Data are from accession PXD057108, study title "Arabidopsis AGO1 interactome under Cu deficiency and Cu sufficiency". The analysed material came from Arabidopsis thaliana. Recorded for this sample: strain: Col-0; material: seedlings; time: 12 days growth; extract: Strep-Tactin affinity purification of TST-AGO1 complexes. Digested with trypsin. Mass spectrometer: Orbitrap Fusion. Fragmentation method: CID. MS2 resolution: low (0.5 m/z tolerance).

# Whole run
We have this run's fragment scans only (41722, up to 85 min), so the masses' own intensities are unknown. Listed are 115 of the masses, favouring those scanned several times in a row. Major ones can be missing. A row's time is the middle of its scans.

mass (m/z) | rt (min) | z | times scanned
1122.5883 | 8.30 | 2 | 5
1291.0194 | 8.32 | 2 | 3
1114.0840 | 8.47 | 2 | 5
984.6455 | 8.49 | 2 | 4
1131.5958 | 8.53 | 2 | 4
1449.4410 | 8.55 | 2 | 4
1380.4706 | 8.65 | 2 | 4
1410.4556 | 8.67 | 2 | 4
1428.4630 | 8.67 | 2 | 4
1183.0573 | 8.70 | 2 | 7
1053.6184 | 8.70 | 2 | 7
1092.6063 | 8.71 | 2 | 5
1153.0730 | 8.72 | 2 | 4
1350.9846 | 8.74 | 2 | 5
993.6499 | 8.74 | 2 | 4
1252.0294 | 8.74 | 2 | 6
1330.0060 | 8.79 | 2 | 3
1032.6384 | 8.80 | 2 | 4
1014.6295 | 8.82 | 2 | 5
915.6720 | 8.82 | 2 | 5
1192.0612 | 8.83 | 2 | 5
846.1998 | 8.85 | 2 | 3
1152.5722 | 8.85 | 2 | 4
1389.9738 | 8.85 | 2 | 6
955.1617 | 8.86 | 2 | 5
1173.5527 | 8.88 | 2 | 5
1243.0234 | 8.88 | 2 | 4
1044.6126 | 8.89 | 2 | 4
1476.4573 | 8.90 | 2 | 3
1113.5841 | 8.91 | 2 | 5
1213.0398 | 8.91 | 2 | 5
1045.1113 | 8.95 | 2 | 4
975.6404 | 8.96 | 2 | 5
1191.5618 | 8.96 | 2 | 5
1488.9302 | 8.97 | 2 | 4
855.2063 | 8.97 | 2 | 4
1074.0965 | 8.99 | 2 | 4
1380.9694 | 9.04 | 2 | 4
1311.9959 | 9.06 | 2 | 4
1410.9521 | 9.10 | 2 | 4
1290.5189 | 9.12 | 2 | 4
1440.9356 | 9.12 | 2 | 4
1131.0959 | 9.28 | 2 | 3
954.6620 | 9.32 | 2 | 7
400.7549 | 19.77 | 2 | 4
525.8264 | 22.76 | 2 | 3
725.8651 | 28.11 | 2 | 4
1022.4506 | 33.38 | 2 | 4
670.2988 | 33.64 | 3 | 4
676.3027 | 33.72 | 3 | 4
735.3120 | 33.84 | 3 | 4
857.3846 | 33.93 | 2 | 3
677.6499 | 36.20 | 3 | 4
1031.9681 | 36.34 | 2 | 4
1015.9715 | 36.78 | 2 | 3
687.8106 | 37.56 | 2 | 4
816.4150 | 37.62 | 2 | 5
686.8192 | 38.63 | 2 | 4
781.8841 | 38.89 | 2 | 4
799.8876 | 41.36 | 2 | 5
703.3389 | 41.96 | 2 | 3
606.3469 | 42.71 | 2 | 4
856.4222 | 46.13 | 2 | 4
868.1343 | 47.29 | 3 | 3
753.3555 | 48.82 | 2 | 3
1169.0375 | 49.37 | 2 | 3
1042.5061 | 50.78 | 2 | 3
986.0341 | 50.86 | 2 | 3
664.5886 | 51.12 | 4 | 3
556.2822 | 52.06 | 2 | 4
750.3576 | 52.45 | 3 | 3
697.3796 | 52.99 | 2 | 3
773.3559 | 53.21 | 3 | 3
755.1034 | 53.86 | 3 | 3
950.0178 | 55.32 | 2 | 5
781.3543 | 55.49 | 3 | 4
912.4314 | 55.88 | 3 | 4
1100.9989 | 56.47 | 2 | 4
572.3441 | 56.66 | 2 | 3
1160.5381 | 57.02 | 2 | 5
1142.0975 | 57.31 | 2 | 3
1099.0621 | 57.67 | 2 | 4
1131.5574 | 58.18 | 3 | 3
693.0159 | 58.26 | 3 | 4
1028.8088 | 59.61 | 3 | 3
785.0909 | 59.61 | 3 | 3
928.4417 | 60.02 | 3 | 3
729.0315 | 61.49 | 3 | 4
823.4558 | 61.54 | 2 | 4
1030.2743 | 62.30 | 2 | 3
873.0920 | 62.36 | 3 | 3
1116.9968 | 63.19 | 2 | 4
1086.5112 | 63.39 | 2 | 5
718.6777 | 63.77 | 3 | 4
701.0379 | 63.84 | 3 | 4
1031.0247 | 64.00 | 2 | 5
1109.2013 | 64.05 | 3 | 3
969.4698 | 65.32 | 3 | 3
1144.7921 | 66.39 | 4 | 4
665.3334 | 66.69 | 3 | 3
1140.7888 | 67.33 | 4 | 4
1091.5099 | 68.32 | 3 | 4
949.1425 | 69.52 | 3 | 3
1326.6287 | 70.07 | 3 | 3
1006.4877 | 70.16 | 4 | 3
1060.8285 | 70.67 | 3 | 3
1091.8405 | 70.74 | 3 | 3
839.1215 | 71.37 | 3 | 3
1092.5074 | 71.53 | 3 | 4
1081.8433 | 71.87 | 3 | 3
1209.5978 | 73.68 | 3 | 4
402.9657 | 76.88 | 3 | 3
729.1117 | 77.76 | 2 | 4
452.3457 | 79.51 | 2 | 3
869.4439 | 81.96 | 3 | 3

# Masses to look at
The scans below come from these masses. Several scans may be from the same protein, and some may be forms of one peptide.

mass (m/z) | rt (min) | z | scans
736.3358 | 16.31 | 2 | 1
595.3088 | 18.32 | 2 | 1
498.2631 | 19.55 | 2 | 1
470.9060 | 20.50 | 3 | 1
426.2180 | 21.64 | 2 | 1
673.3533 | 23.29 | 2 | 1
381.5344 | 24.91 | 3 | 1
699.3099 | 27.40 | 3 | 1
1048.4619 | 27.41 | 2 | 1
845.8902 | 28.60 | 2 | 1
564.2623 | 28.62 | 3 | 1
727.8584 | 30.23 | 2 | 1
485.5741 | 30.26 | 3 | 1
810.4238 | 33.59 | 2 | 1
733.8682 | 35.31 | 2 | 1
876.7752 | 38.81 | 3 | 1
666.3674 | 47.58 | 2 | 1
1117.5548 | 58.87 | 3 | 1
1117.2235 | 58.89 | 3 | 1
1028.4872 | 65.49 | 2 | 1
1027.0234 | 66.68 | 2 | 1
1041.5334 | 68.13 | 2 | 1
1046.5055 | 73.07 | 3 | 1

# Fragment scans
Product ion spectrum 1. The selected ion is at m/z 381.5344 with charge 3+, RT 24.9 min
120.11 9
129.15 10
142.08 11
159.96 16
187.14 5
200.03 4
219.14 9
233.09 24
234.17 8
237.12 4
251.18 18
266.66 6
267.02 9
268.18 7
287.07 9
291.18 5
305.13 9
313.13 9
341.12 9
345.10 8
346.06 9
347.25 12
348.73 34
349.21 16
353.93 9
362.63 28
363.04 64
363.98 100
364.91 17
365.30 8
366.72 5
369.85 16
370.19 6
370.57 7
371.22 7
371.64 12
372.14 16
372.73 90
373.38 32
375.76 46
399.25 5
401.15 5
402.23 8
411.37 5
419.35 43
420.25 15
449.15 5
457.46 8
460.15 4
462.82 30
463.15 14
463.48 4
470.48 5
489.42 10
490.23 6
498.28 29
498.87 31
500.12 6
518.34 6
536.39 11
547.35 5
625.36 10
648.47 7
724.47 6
Interpretation: FAKYDVNTGK
Certainty: confident
What each peak is:
363.04  b6²⁺
375.76  p-H2O³⁺
419.35  y4
462.82  y8²⁺
498.28  y9²⁺
420.25  y4 iso1
347.25  b3
129.15  y1-H2O
625.36  b5
313.13  b5²⁺
305.13  y3
353.93  b6-H2O²⁺
219.14  b2
120.11  immonium F
402.23  y4-NH3
518.34  y5
724.47  b6
401.15  y4-H2O
470.48  b8²⁺
187.14  y2-NH3

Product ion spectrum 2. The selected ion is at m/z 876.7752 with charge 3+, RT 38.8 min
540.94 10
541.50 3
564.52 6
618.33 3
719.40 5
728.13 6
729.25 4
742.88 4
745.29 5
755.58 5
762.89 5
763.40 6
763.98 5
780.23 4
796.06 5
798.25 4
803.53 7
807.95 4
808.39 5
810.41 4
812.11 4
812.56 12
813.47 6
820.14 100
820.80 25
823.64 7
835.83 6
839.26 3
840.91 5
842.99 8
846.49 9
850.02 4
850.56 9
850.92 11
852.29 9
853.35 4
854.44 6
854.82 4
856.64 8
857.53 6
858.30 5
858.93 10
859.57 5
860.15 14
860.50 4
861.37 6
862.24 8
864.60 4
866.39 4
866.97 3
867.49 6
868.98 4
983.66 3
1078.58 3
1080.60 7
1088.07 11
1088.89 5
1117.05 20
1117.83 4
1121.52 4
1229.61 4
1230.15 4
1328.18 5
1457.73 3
Interpretation: GNPQGPTEVGPKDLSAPVEGSHLEGR
Certainty: fairly confident
What each peak is:
820.14  y24³⁺
1117.05  y22²⁺
1088.07  y21²⁺
540.94  y10²⁺
846.49  y16²⁺
1080.60  y10
823.64  b17²⁺
763.40  b8-H2O

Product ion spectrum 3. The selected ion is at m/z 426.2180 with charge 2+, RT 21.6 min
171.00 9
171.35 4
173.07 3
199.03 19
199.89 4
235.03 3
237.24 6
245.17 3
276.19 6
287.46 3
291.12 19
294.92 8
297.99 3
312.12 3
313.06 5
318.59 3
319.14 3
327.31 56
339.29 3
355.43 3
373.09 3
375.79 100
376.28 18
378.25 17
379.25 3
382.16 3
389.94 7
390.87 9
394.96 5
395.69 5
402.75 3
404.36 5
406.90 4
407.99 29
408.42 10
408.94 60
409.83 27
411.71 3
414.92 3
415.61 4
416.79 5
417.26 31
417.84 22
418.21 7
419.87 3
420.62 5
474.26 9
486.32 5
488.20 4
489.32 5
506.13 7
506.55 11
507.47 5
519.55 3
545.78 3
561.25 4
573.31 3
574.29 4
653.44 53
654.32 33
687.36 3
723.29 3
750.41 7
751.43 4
Interpretation: TPFQSSGK
Certainty: confident
What each peak is:
375.79  y7²⁺
327.31  y6²⁺
653.44  y6
417.26  p-H2O²⁺
199.03  b2
291.12  y3
378.25  y4
506.55  y5
171.00  a2
474.26  b4
750.41  y7
507.47  y5 iso1
751.43  y7 iso1
561.25  b5
379.25  y4 iso1
687.36  b7-H2O

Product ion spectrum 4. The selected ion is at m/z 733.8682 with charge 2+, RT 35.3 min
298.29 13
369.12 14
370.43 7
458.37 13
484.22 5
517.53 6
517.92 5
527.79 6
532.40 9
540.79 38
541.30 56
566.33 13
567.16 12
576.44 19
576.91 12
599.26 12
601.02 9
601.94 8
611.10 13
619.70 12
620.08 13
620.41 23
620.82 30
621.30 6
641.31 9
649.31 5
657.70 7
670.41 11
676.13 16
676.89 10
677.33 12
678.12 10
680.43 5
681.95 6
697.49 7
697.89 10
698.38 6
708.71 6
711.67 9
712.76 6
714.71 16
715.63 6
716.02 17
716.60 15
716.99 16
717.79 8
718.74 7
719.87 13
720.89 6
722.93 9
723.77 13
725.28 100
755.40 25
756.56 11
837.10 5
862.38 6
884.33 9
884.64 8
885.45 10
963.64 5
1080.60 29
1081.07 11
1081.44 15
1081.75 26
Interpretation: DLSAPVEGSHLEGR
Certainty: confident
What each peak is:
725.28  p-H2O²⁺
540.79  y10²⁺
1080.60  y10
755.40  y7
576.44  y11²⁺
369.12  b4-H2O
611.10  y5 or y12-H2O²⁺
298.29  b3-H2O
620.08  y12²⁺
756.56  y7 iso1
884.33  y8
484.22  b5
680.43  y6-H2O

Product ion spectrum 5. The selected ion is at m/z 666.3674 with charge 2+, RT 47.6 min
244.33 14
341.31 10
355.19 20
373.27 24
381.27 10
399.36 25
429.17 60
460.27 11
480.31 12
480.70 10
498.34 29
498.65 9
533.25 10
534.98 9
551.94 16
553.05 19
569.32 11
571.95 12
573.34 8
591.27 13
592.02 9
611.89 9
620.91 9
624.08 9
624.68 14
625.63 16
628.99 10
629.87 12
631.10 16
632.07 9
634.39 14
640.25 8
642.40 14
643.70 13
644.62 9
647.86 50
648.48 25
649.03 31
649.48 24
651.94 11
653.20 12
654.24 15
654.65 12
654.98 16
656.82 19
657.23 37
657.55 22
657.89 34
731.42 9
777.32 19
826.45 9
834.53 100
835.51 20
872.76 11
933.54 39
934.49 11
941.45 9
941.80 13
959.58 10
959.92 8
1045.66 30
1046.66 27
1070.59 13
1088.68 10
Interpretation: VSVLVGSVMSEPK
Certainty: confident
What each peak is:
834.53  y8
933.54  y9
657.23  p-H2O²⁺
498.34  b5
1046.66  y10
399.36  b4
373.27  y3
835.51  y8 iso1
777.32  y7
642.40  b7
244.33  y2
591.27  y5
1070.59  b11-H2O
480.31  b5-H2O
934.49  y9 iso1
460.27  y4
1088.68  b11
959.58  b10
381.27  b4-H2O
573.34  y5-H2O or y11²⁺

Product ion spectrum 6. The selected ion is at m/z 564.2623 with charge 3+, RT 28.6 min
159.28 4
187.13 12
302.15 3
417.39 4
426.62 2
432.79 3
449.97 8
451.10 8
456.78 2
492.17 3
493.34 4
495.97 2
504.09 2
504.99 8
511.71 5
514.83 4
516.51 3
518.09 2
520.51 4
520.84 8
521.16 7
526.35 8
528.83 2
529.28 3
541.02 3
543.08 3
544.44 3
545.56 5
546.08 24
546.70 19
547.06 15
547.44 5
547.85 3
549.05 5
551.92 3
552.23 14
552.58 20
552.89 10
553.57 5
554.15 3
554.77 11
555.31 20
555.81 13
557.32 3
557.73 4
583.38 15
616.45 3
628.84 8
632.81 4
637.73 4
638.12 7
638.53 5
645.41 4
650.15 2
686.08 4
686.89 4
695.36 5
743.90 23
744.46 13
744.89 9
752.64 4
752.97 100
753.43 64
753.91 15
Interpretation: SVDDFSGKGNTGSYTR
Certainty: confident
What each peak is:
752.97  y14²⁺
743.90  y14-H2O²⁺
583.38  y5
187.13  b2
554.77  b11²⁺
526.35  y4
302.15  b3

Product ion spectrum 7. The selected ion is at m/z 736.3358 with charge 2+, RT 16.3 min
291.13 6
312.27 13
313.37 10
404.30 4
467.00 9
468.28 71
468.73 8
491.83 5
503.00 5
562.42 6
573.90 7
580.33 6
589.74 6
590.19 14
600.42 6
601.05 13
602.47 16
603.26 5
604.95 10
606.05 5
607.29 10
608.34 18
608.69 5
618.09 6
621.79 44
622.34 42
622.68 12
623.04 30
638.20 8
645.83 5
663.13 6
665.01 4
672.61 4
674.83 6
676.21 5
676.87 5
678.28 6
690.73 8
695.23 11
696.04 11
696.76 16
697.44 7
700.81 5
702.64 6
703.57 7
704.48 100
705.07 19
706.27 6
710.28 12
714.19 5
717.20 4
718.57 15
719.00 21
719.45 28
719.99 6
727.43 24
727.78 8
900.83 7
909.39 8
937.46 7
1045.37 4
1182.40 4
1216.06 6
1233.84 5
Interpretation: NDGREM[Oxidation]YGETKR
Certainty: fairly confident
What each peak is:
621.79  y10²⁺
727.43  p-H2O²⁺
719.00  b6
590.19  y5
404.30  y3

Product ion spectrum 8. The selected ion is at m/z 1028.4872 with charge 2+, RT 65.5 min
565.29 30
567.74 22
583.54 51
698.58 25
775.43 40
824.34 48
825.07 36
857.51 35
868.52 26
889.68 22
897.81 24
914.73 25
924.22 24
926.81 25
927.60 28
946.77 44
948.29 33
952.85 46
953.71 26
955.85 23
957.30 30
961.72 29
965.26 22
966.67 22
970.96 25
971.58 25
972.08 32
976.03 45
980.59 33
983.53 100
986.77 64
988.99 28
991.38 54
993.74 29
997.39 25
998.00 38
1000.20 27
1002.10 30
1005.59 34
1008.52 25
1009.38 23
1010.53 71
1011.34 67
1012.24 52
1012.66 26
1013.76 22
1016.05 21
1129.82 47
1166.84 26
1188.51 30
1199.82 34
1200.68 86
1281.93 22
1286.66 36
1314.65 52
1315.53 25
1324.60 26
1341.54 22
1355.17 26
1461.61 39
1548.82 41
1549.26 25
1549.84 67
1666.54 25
Interpretation: GFGFVSFDSEDAVDSVLHK
Certainty: confident
What each peak is:
983.53  y9
1314.65  y12
583.54  y5
824.34  y15²⁺
1548.82  y14
1461.61  y13
857.51  b8
1199.82  y11
1188.51  b11
1000.20  y18²⁺
868.52  y8
698.58  y6
1315.53  y12 iso1
926.81  y17²⁺
966.67  y9-NH3

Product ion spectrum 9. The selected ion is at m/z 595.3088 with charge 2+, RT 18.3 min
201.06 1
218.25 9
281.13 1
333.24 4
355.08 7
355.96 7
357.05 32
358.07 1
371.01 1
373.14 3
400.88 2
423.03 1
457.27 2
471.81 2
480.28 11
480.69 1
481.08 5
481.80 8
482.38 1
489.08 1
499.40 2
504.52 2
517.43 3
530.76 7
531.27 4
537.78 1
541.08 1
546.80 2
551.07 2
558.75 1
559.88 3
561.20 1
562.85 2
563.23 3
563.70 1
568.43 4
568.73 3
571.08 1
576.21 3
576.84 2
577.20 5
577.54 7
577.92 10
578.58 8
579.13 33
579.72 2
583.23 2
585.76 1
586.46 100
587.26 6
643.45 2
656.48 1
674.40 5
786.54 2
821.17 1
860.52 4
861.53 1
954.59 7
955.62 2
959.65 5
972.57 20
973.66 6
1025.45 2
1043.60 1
Interpretation: ETVGENKVDAK
Certainty: confident
What each peak is:
586.46  p-H2O²⁺
972.57  b9
480.28  y9²⁺
218.25  y2
954.59  b9-H2O
973.66  b9 iso1
959.65  y9
674.40  y6
333.24  y3
860.52  y8
955.62  b9-H2O iso1
861.53  y8 iso1

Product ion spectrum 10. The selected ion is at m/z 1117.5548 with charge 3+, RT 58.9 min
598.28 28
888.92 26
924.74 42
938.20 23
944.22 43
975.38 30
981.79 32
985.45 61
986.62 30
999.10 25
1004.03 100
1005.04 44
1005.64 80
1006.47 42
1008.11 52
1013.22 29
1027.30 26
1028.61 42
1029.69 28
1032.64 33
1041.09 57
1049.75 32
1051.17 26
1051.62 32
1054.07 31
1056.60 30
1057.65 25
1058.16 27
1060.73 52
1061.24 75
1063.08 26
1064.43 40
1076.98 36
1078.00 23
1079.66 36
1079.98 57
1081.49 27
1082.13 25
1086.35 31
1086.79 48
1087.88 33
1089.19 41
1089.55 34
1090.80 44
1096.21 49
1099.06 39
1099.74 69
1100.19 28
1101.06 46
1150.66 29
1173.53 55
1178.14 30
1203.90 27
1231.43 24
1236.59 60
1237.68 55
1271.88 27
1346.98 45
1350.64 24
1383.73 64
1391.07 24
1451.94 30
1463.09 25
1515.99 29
Interpretation: GKLEASPSFSLLNAQQSQQVSGSPSWWSQSK selected as M+1
Certainty: tentative
Other contenders: GKLEASPSFSLLNAQQSQQVSGSPSWWSQ[Deamidated]SK (doubtful)
What each peak is (first sequence):
1236.59  y11
1237.68  y11 iso1
1173.53  y21²⁺
1008.11  b19²⁺
1060.73  y19²⁺
1101.06  b21²⁺
944.22  b18²⁺
999.10  b19-H2O²⁺

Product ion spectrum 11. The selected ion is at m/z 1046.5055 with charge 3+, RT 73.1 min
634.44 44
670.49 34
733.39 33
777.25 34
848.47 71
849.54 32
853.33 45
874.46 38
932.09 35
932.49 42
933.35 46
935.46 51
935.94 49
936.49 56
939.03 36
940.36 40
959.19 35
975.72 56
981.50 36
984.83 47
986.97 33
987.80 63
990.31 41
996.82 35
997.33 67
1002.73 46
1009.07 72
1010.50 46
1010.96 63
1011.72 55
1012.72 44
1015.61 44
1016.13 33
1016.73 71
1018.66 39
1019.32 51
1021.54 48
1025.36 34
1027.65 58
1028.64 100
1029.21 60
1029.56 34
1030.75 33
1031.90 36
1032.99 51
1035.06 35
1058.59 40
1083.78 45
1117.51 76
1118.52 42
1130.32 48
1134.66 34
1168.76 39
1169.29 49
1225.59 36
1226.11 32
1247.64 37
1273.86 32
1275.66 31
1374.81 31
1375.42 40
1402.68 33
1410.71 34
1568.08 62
Interpretation: SVDSSVINNQELKFDADSATYFLDSFPK
Certainty: fairly confident
What each peak is:
1117.51  y9
1010.96  b19²⁺
975.72  b18²⁺
853.33  y7
1118.52  y9 iso1
1375.42  y24²⁺
1168.76  y20²⁺
874.46  b16²⁺
1225.59  y21²⁺
932.09  b17²⁺
1275.66  y11

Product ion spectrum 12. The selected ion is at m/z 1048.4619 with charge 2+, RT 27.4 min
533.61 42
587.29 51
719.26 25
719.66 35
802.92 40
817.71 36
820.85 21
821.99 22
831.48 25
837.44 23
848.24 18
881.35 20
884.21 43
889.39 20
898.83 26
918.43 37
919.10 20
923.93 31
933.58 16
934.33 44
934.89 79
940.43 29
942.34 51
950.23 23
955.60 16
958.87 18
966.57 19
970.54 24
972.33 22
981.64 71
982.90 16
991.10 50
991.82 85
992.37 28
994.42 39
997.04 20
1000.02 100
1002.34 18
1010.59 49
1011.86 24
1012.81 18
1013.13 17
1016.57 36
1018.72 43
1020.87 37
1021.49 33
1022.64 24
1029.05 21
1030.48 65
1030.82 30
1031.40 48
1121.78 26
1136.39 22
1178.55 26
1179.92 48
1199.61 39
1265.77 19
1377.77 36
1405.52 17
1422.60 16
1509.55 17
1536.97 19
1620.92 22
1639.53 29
Interpretation: ISEKESEDGC[Carbamidomethyl]LEGEGATER
Certainty: confident
What each peak is:
587.29  b5
884.21  y16²⁺
918.43  b8
1377.77  b12
719.66  y7
1121.78  y10
1178.55  y11
831.48  y8-NH3
1620.92  b15
848.24  y8
1509.55  y14
1422.60  y13

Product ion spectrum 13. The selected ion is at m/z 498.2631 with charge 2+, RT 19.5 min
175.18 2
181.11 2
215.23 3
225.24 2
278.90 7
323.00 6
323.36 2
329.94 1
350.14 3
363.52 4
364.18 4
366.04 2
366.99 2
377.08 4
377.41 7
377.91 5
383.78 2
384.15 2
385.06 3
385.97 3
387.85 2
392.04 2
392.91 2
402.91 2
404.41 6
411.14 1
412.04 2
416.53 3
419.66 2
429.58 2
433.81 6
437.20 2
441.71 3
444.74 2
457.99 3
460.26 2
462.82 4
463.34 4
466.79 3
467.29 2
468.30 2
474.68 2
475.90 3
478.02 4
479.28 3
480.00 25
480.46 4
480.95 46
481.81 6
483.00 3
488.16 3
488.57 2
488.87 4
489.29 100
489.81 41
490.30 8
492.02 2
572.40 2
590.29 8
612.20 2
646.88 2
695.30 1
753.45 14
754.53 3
Interpretation: EIYGETKR
Certainty: confident
What each peak is:
489.29  p-H2O²⁺
753.45  y6
590.29  y5
404.41  y3
463.34  b4
754.53  y6 iso1
215.23  a2
572.40  y5-H2O

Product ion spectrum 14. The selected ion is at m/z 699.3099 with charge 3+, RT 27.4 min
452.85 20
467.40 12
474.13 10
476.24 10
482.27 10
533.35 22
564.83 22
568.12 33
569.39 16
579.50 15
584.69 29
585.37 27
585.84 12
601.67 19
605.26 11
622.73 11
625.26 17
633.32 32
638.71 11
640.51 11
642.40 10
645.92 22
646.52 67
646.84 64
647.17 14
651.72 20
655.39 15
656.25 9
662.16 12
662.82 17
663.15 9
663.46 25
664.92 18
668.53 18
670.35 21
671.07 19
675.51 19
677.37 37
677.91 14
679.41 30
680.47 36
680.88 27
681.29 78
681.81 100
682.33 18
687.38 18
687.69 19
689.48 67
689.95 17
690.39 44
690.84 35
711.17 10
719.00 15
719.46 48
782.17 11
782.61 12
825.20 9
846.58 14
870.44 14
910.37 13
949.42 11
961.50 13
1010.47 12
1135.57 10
Interpretation: ISEKESEDGC[Carbamidomethyl]LEGEGATER
Certainty: fairly confident
What each peak is:
689.48  b12²⁺
719.46  y7
680.47  b12-H2O²⁺
568.12  b10²⁺
533.35  y5
569.39  b5-H2O
846.58  b16²⁺
961.50  y9 or b18²⁺
782.61  b14²⁺
476.24  y4
1135.57  b10

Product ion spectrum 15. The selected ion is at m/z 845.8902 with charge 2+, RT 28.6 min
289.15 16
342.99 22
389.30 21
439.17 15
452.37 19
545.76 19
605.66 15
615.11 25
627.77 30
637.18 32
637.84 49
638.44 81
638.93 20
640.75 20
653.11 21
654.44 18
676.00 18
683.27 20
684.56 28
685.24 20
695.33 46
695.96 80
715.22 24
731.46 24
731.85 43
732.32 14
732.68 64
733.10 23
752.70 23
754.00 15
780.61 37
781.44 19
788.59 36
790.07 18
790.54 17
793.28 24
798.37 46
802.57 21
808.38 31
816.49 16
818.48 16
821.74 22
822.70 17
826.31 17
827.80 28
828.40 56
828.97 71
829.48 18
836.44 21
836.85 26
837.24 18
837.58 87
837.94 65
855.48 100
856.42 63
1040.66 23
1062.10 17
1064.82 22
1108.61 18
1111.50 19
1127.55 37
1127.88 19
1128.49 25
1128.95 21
Interpretation: SVDDFSGKGNTGSYTR
Certainty: confident
What each peak is:
855.48  y8
856.42  y8 iso1
637.84  y12²⁺
798.37  y7
695.33  y13²⁺
1127.55  y11
684.56  y6
836.85  p-H2O²⁺
1040.66  y10
389.30  a4
802.57  y15²⁺
836.44  b8
1108.61  b11
818.48  b8-H2O
439.17  y3

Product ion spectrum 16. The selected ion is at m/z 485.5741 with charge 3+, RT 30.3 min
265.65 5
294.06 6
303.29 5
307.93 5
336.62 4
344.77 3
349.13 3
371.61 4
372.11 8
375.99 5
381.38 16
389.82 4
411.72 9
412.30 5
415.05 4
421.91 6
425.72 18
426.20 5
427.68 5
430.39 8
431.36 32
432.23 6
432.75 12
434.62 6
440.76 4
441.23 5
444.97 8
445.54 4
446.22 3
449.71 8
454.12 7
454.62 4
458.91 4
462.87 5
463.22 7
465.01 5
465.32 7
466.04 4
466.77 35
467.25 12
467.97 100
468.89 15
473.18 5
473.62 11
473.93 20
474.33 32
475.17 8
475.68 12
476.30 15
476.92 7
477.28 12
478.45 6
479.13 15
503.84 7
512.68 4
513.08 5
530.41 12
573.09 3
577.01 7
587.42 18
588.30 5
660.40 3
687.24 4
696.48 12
Interpretation: EKDAFNYGVQQR
Certainty: confident
What each peak is:
431.36  y3
587.42  y5
530.41  y4
432.75  y7²⁺
432.23  y3 iso1
588.30  y5 iso1
303.29  y2

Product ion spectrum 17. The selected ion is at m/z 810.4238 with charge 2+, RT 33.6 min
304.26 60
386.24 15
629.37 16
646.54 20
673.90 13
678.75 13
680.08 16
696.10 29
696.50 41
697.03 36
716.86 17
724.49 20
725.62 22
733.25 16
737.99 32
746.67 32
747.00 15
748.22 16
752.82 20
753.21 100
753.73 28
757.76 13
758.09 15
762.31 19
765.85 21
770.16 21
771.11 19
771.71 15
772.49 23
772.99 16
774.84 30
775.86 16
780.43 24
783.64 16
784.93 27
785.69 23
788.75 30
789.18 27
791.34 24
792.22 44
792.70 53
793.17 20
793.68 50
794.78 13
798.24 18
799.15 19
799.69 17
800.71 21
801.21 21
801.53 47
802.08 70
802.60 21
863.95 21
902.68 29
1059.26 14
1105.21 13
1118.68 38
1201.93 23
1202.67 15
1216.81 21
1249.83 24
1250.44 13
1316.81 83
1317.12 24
Interpretation: VASLMSEKQELEQK
Certainty: confident
What each peak is:
801.53  p-H2O²⁺
1118.68  y9
774.84  y6
902.68  y7
1249.83  y10
725.62  y12²⁺
1216.81  b11
646.54  y5
775.86  y6 iso1

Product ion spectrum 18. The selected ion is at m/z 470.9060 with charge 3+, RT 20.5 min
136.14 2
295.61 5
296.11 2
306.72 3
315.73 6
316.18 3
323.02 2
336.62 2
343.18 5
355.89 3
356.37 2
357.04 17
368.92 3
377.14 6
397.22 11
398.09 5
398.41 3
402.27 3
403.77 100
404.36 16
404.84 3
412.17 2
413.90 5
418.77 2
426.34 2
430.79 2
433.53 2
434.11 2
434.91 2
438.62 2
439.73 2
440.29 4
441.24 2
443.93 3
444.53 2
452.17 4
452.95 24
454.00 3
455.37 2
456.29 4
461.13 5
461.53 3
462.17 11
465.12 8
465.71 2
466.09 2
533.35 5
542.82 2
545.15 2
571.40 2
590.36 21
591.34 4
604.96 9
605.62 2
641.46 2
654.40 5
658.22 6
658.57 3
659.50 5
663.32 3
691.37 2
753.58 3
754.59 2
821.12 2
Interpretation: SDGREIYGETKR
Certainty: confident
What each peak is:
403.77  y10³⁺
590.36  y5
404.36  y3
604.96  y10²⁺
465.12  p-H2O³⁺
658.22  b6
533.35  y4
591.34  y5 iso1
136.14  immonium Y
545.15  b5

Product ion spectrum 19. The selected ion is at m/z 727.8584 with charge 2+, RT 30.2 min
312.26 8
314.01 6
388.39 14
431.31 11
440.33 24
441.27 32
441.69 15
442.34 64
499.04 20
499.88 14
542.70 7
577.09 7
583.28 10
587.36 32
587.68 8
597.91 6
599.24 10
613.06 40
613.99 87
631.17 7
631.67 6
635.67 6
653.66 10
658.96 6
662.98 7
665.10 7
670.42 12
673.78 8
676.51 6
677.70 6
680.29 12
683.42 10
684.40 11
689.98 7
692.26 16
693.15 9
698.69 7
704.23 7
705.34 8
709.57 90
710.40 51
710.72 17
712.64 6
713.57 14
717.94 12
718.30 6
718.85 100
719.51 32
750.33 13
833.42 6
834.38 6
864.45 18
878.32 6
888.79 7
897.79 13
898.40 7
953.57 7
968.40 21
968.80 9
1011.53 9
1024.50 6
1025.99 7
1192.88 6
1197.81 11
Interpretation: EKDAFNYGVQQR
Certainty: confident
What each peak is:
718.85  p-H2O²⁺
587.36  y5
864.45  y7
750.33  y6
431.31  y3
1197.81  y10
599.24  y10²⁺
1011.53  y8
705.34  b6
1024.50  b9

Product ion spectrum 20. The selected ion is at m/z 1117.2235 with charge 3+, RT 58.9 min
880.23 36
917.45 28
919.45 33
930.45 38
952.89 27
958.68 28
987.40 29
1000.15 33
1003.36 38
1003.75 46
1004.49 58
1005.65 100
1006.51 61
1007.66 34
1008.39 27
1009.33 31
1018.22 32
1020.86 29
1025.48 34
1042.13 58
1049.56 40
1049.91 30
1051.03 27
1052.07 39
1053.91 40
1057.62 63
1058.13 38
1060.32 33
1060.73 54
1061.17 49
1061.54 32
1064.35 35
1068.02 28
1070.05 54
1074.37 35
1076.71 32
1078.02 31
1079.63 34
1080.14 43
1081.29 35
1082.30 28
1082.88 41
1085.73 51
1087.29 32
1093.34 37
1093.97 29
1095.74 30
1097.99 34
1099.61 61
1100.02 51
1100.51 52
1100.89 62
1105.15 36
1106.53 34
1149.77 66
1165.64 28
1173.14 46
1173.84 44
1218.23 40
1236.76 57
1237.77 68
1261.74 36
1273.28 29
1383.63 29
Interpretation: GKLEASPSFSLLNAQQSQQVSGSPSWWSQSK
Certainty: fairly confident
What each peak is:
1005.65  y8
1149.77  y10
1057.62  b20²⁺
1006.51  y8 iso1
1236.76  y11
1060.73  y19²⁺
1003.75  y18²⁺
880.23  b17²⁺
917.45  b9
1008.39  b19²⁺

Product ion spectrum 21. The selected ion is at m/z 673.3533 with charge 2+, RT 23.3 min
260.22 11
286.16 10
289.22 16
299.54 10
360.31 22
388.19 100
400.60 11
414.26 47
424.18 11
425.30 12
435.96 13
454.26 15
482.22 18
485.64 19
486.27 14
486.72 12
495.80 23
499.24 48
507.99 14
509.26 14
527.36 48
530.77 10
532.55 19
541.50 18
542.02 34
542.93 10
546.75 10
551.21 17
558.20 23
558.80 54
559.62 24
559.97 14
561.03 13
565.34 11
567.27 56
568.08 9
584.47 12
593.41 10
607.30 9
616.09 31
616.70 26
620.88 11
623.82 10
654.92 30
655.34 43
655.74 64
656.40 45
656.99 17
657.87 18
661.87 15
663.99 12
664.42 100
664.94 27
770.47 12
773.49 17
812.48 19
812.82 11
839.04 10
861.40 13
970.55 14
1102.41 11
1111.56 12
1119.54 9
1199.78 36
Interpretation: LLEERESEAAAK
Certainty: confident
What each peak is:
664.42  p-H2O²⁺
1199.78  b11
360.31  y4
289.22  y3
861.40  y8
770.47  b6
1119.54  y10

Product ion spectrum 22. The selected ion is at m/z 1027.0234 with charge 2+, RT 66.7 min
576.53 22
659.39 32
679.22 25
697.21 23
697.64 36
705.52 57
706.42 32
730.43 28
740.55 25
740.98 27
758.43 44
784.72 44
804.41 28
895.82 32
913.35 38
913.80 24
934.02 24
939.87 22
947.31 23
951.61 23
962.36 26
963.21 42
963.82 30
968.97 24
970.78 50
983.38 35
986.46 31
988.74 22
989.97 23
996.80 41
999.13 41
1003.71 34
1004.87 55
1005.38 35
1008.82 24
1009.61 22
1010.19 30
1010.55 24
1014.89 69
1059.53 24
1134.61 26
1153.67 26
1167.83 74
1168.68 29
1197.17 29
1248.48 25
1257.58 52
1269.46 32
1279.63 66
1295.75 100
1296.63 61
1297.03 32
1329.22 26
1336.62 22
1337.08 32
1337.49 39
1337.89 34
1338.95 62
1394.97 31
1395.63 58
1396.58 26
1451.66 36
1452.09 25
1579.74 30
Interpretation: AAGFQALVQFTDVETASAAR
Certainty: fairly confident
What each peak is:
1295.75  y12
1167.83  y11
1296.63  y12 iso1
705.52  y7
758.43  b8
706.42  y7 iso1
659.39  b7
1394.97  y13
1168.68  y11 iso1
804.41  y8
730.43  a8
1134.61  b11
740.55  b8-H2O
947.31  y18-H2O²⁺
576.53  y6

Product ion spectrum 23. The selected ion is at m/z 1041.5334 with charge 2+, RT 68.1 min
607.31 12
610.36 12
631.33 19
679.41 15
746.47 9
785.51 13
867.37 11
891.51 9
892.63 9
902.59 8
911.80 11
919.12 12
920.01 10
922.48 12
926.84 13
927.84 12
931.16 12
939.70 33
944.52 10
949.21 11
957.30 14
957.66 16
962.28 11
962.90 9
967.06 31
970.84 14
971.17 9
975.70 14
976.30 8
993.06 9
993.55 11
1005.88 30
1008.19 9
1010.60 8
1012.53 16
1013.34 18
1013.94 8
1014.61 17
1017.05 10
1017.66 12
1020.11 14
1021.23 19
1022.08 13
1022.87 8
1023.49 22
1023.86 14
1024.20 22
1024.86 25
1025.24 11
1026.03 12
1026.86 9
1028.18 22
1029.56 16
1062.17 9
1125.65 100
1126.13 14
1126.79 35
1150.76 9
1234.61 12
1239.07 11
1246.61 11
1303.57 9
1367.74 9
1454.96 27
Interpretation: ASSGPDLSEIPNPADFPVIR
Certainty: confident
What each peak is:
1125.65  y10
631.33  y5
957.30  b10
919.12  y17²⁺
610.36  b7-H2O
1367.74  y12
746.47  y6

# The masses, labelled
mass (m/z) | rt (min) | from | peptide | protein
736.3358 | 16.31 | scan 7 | NDGREM[Oxidation]YGETKR | Histone deacetylation protein Rxt3 (A0A5S9Y2W4)
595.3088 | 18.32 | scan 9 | ETVGENKVDAK | Histone deacetylation protein Rxt3 (A0A5S9Y2W4)
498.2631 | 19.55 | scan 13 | EIYGETKR | Histone deacetylation protein Rxt3 (A0A5S9Y2W4)
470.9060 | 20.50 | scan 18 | SDGREIYGETKR | Histone deacetylation protein Rxt3 (A0A5S9Y2W4)
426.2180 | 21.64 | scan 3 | TPFQSSGK | NUP35
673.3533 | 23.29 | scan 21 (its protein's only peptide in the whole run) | LLEERESEAAAK | At4g32390 (rests on one peptide)
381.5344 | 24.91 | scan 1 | FAKYDVNTGK | Rubredoxin family protein (A0A5S9Y595)
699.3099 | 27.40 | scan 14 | ISEKESEDGC[Carbamidomethyl]LEGEGATER | Histone deacetylation protein Rxt3 (A0A5S9Y2W4)
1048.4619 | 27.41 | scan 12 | ISEKESEDGC[Carbamidomethyl]LEGEGATER | Histone deacetylation protein Rxt3 (A0A5S9Y2W4)
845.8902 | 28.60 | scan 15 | SVDDFSGKGNTGSYTR | Histone deacetylation protein Rxt3 (A0A5S9Y2W4)
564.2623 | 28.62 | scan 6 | SVDDFSGKGNTGSYTR | Histone deacetylation protein Rxt3 (A0A5S9Y2W4)
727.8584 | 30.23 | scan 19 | EKDAFNYGVQQR | Histone deacetylation protein Rxt3 (A0A5S9Y2W4)
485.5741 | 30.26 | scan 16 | EKDAFNYGVQQR | Histone deacetylation protein Rxt3 (A0A5S9Y2W4)
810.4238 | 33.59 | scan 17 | VASLMSEKQELEQK | hypothetical protein (A0A7G2FHF4)
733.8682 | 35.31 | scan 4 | DLSAPVEGSHLEGR | Histone deacetylation protein Rxt3 (A0A5S9Y2W4)
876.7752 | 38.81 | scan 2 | GNPQGPTEVGPKDLSAPVEGSHLEGR | Histone deacetylation protein Rxt3 (A0A5S9Y2W4)
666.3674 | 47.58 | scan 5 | VSVLVGSVMSEPK | Histone deacetylation protein Rxt3 (A0A5S9Y2W4)
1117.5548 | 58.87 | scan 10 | GKLEASPSFSLLNAQQSQQVSGSPSWWSQSK selected as M+1 (only a guess) | NUP35, if the peptide is right
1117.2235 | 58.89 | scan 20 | GKLEASPSFSLLNAQQSQQVSGSPSWWSQSK | NUP35
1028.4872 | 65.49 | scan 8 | GFGFVSFDSEDAVDSVLHK | RNP1
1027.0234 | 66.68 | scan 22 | AAGFQALVQFTDVETASAAR | PTB
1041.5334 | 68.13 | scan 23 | ASSGPDLSEIPNPADFPVIR | hypothetical protein (A0A7G2FHF4)
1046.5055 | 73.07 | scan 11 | SVDSSVINNQELKFDADSATYFLDSFPK | RPN2

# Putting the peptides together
- Scans 2, 4, 5, 6, 7, 9, 12, 13, 14, 15, 16, 18 and 19: 10 peptides of Histone deacetylation protein Rxt3 (C24_LOCUS21566, A0A5S9Y2W4). These scans cover residues 169-180, 196-223, 312-348, 380-392 and 499-529 of its 918 residues.
- Scans 3 and 20: 2 peptides of Nuclear pore complex protein NUP35 (NUP35, O04326). These scans cover residues 89-96 and 104-134 of its 329 residues. Scan 10 may belong here too.
- Scans 17 and 23: 2 peptides of hypothetical protein (AT9943_LOCUS22579, A0A7G2FHF4). These scans cover residues 28-47 and 226-239 of its 1003 residues.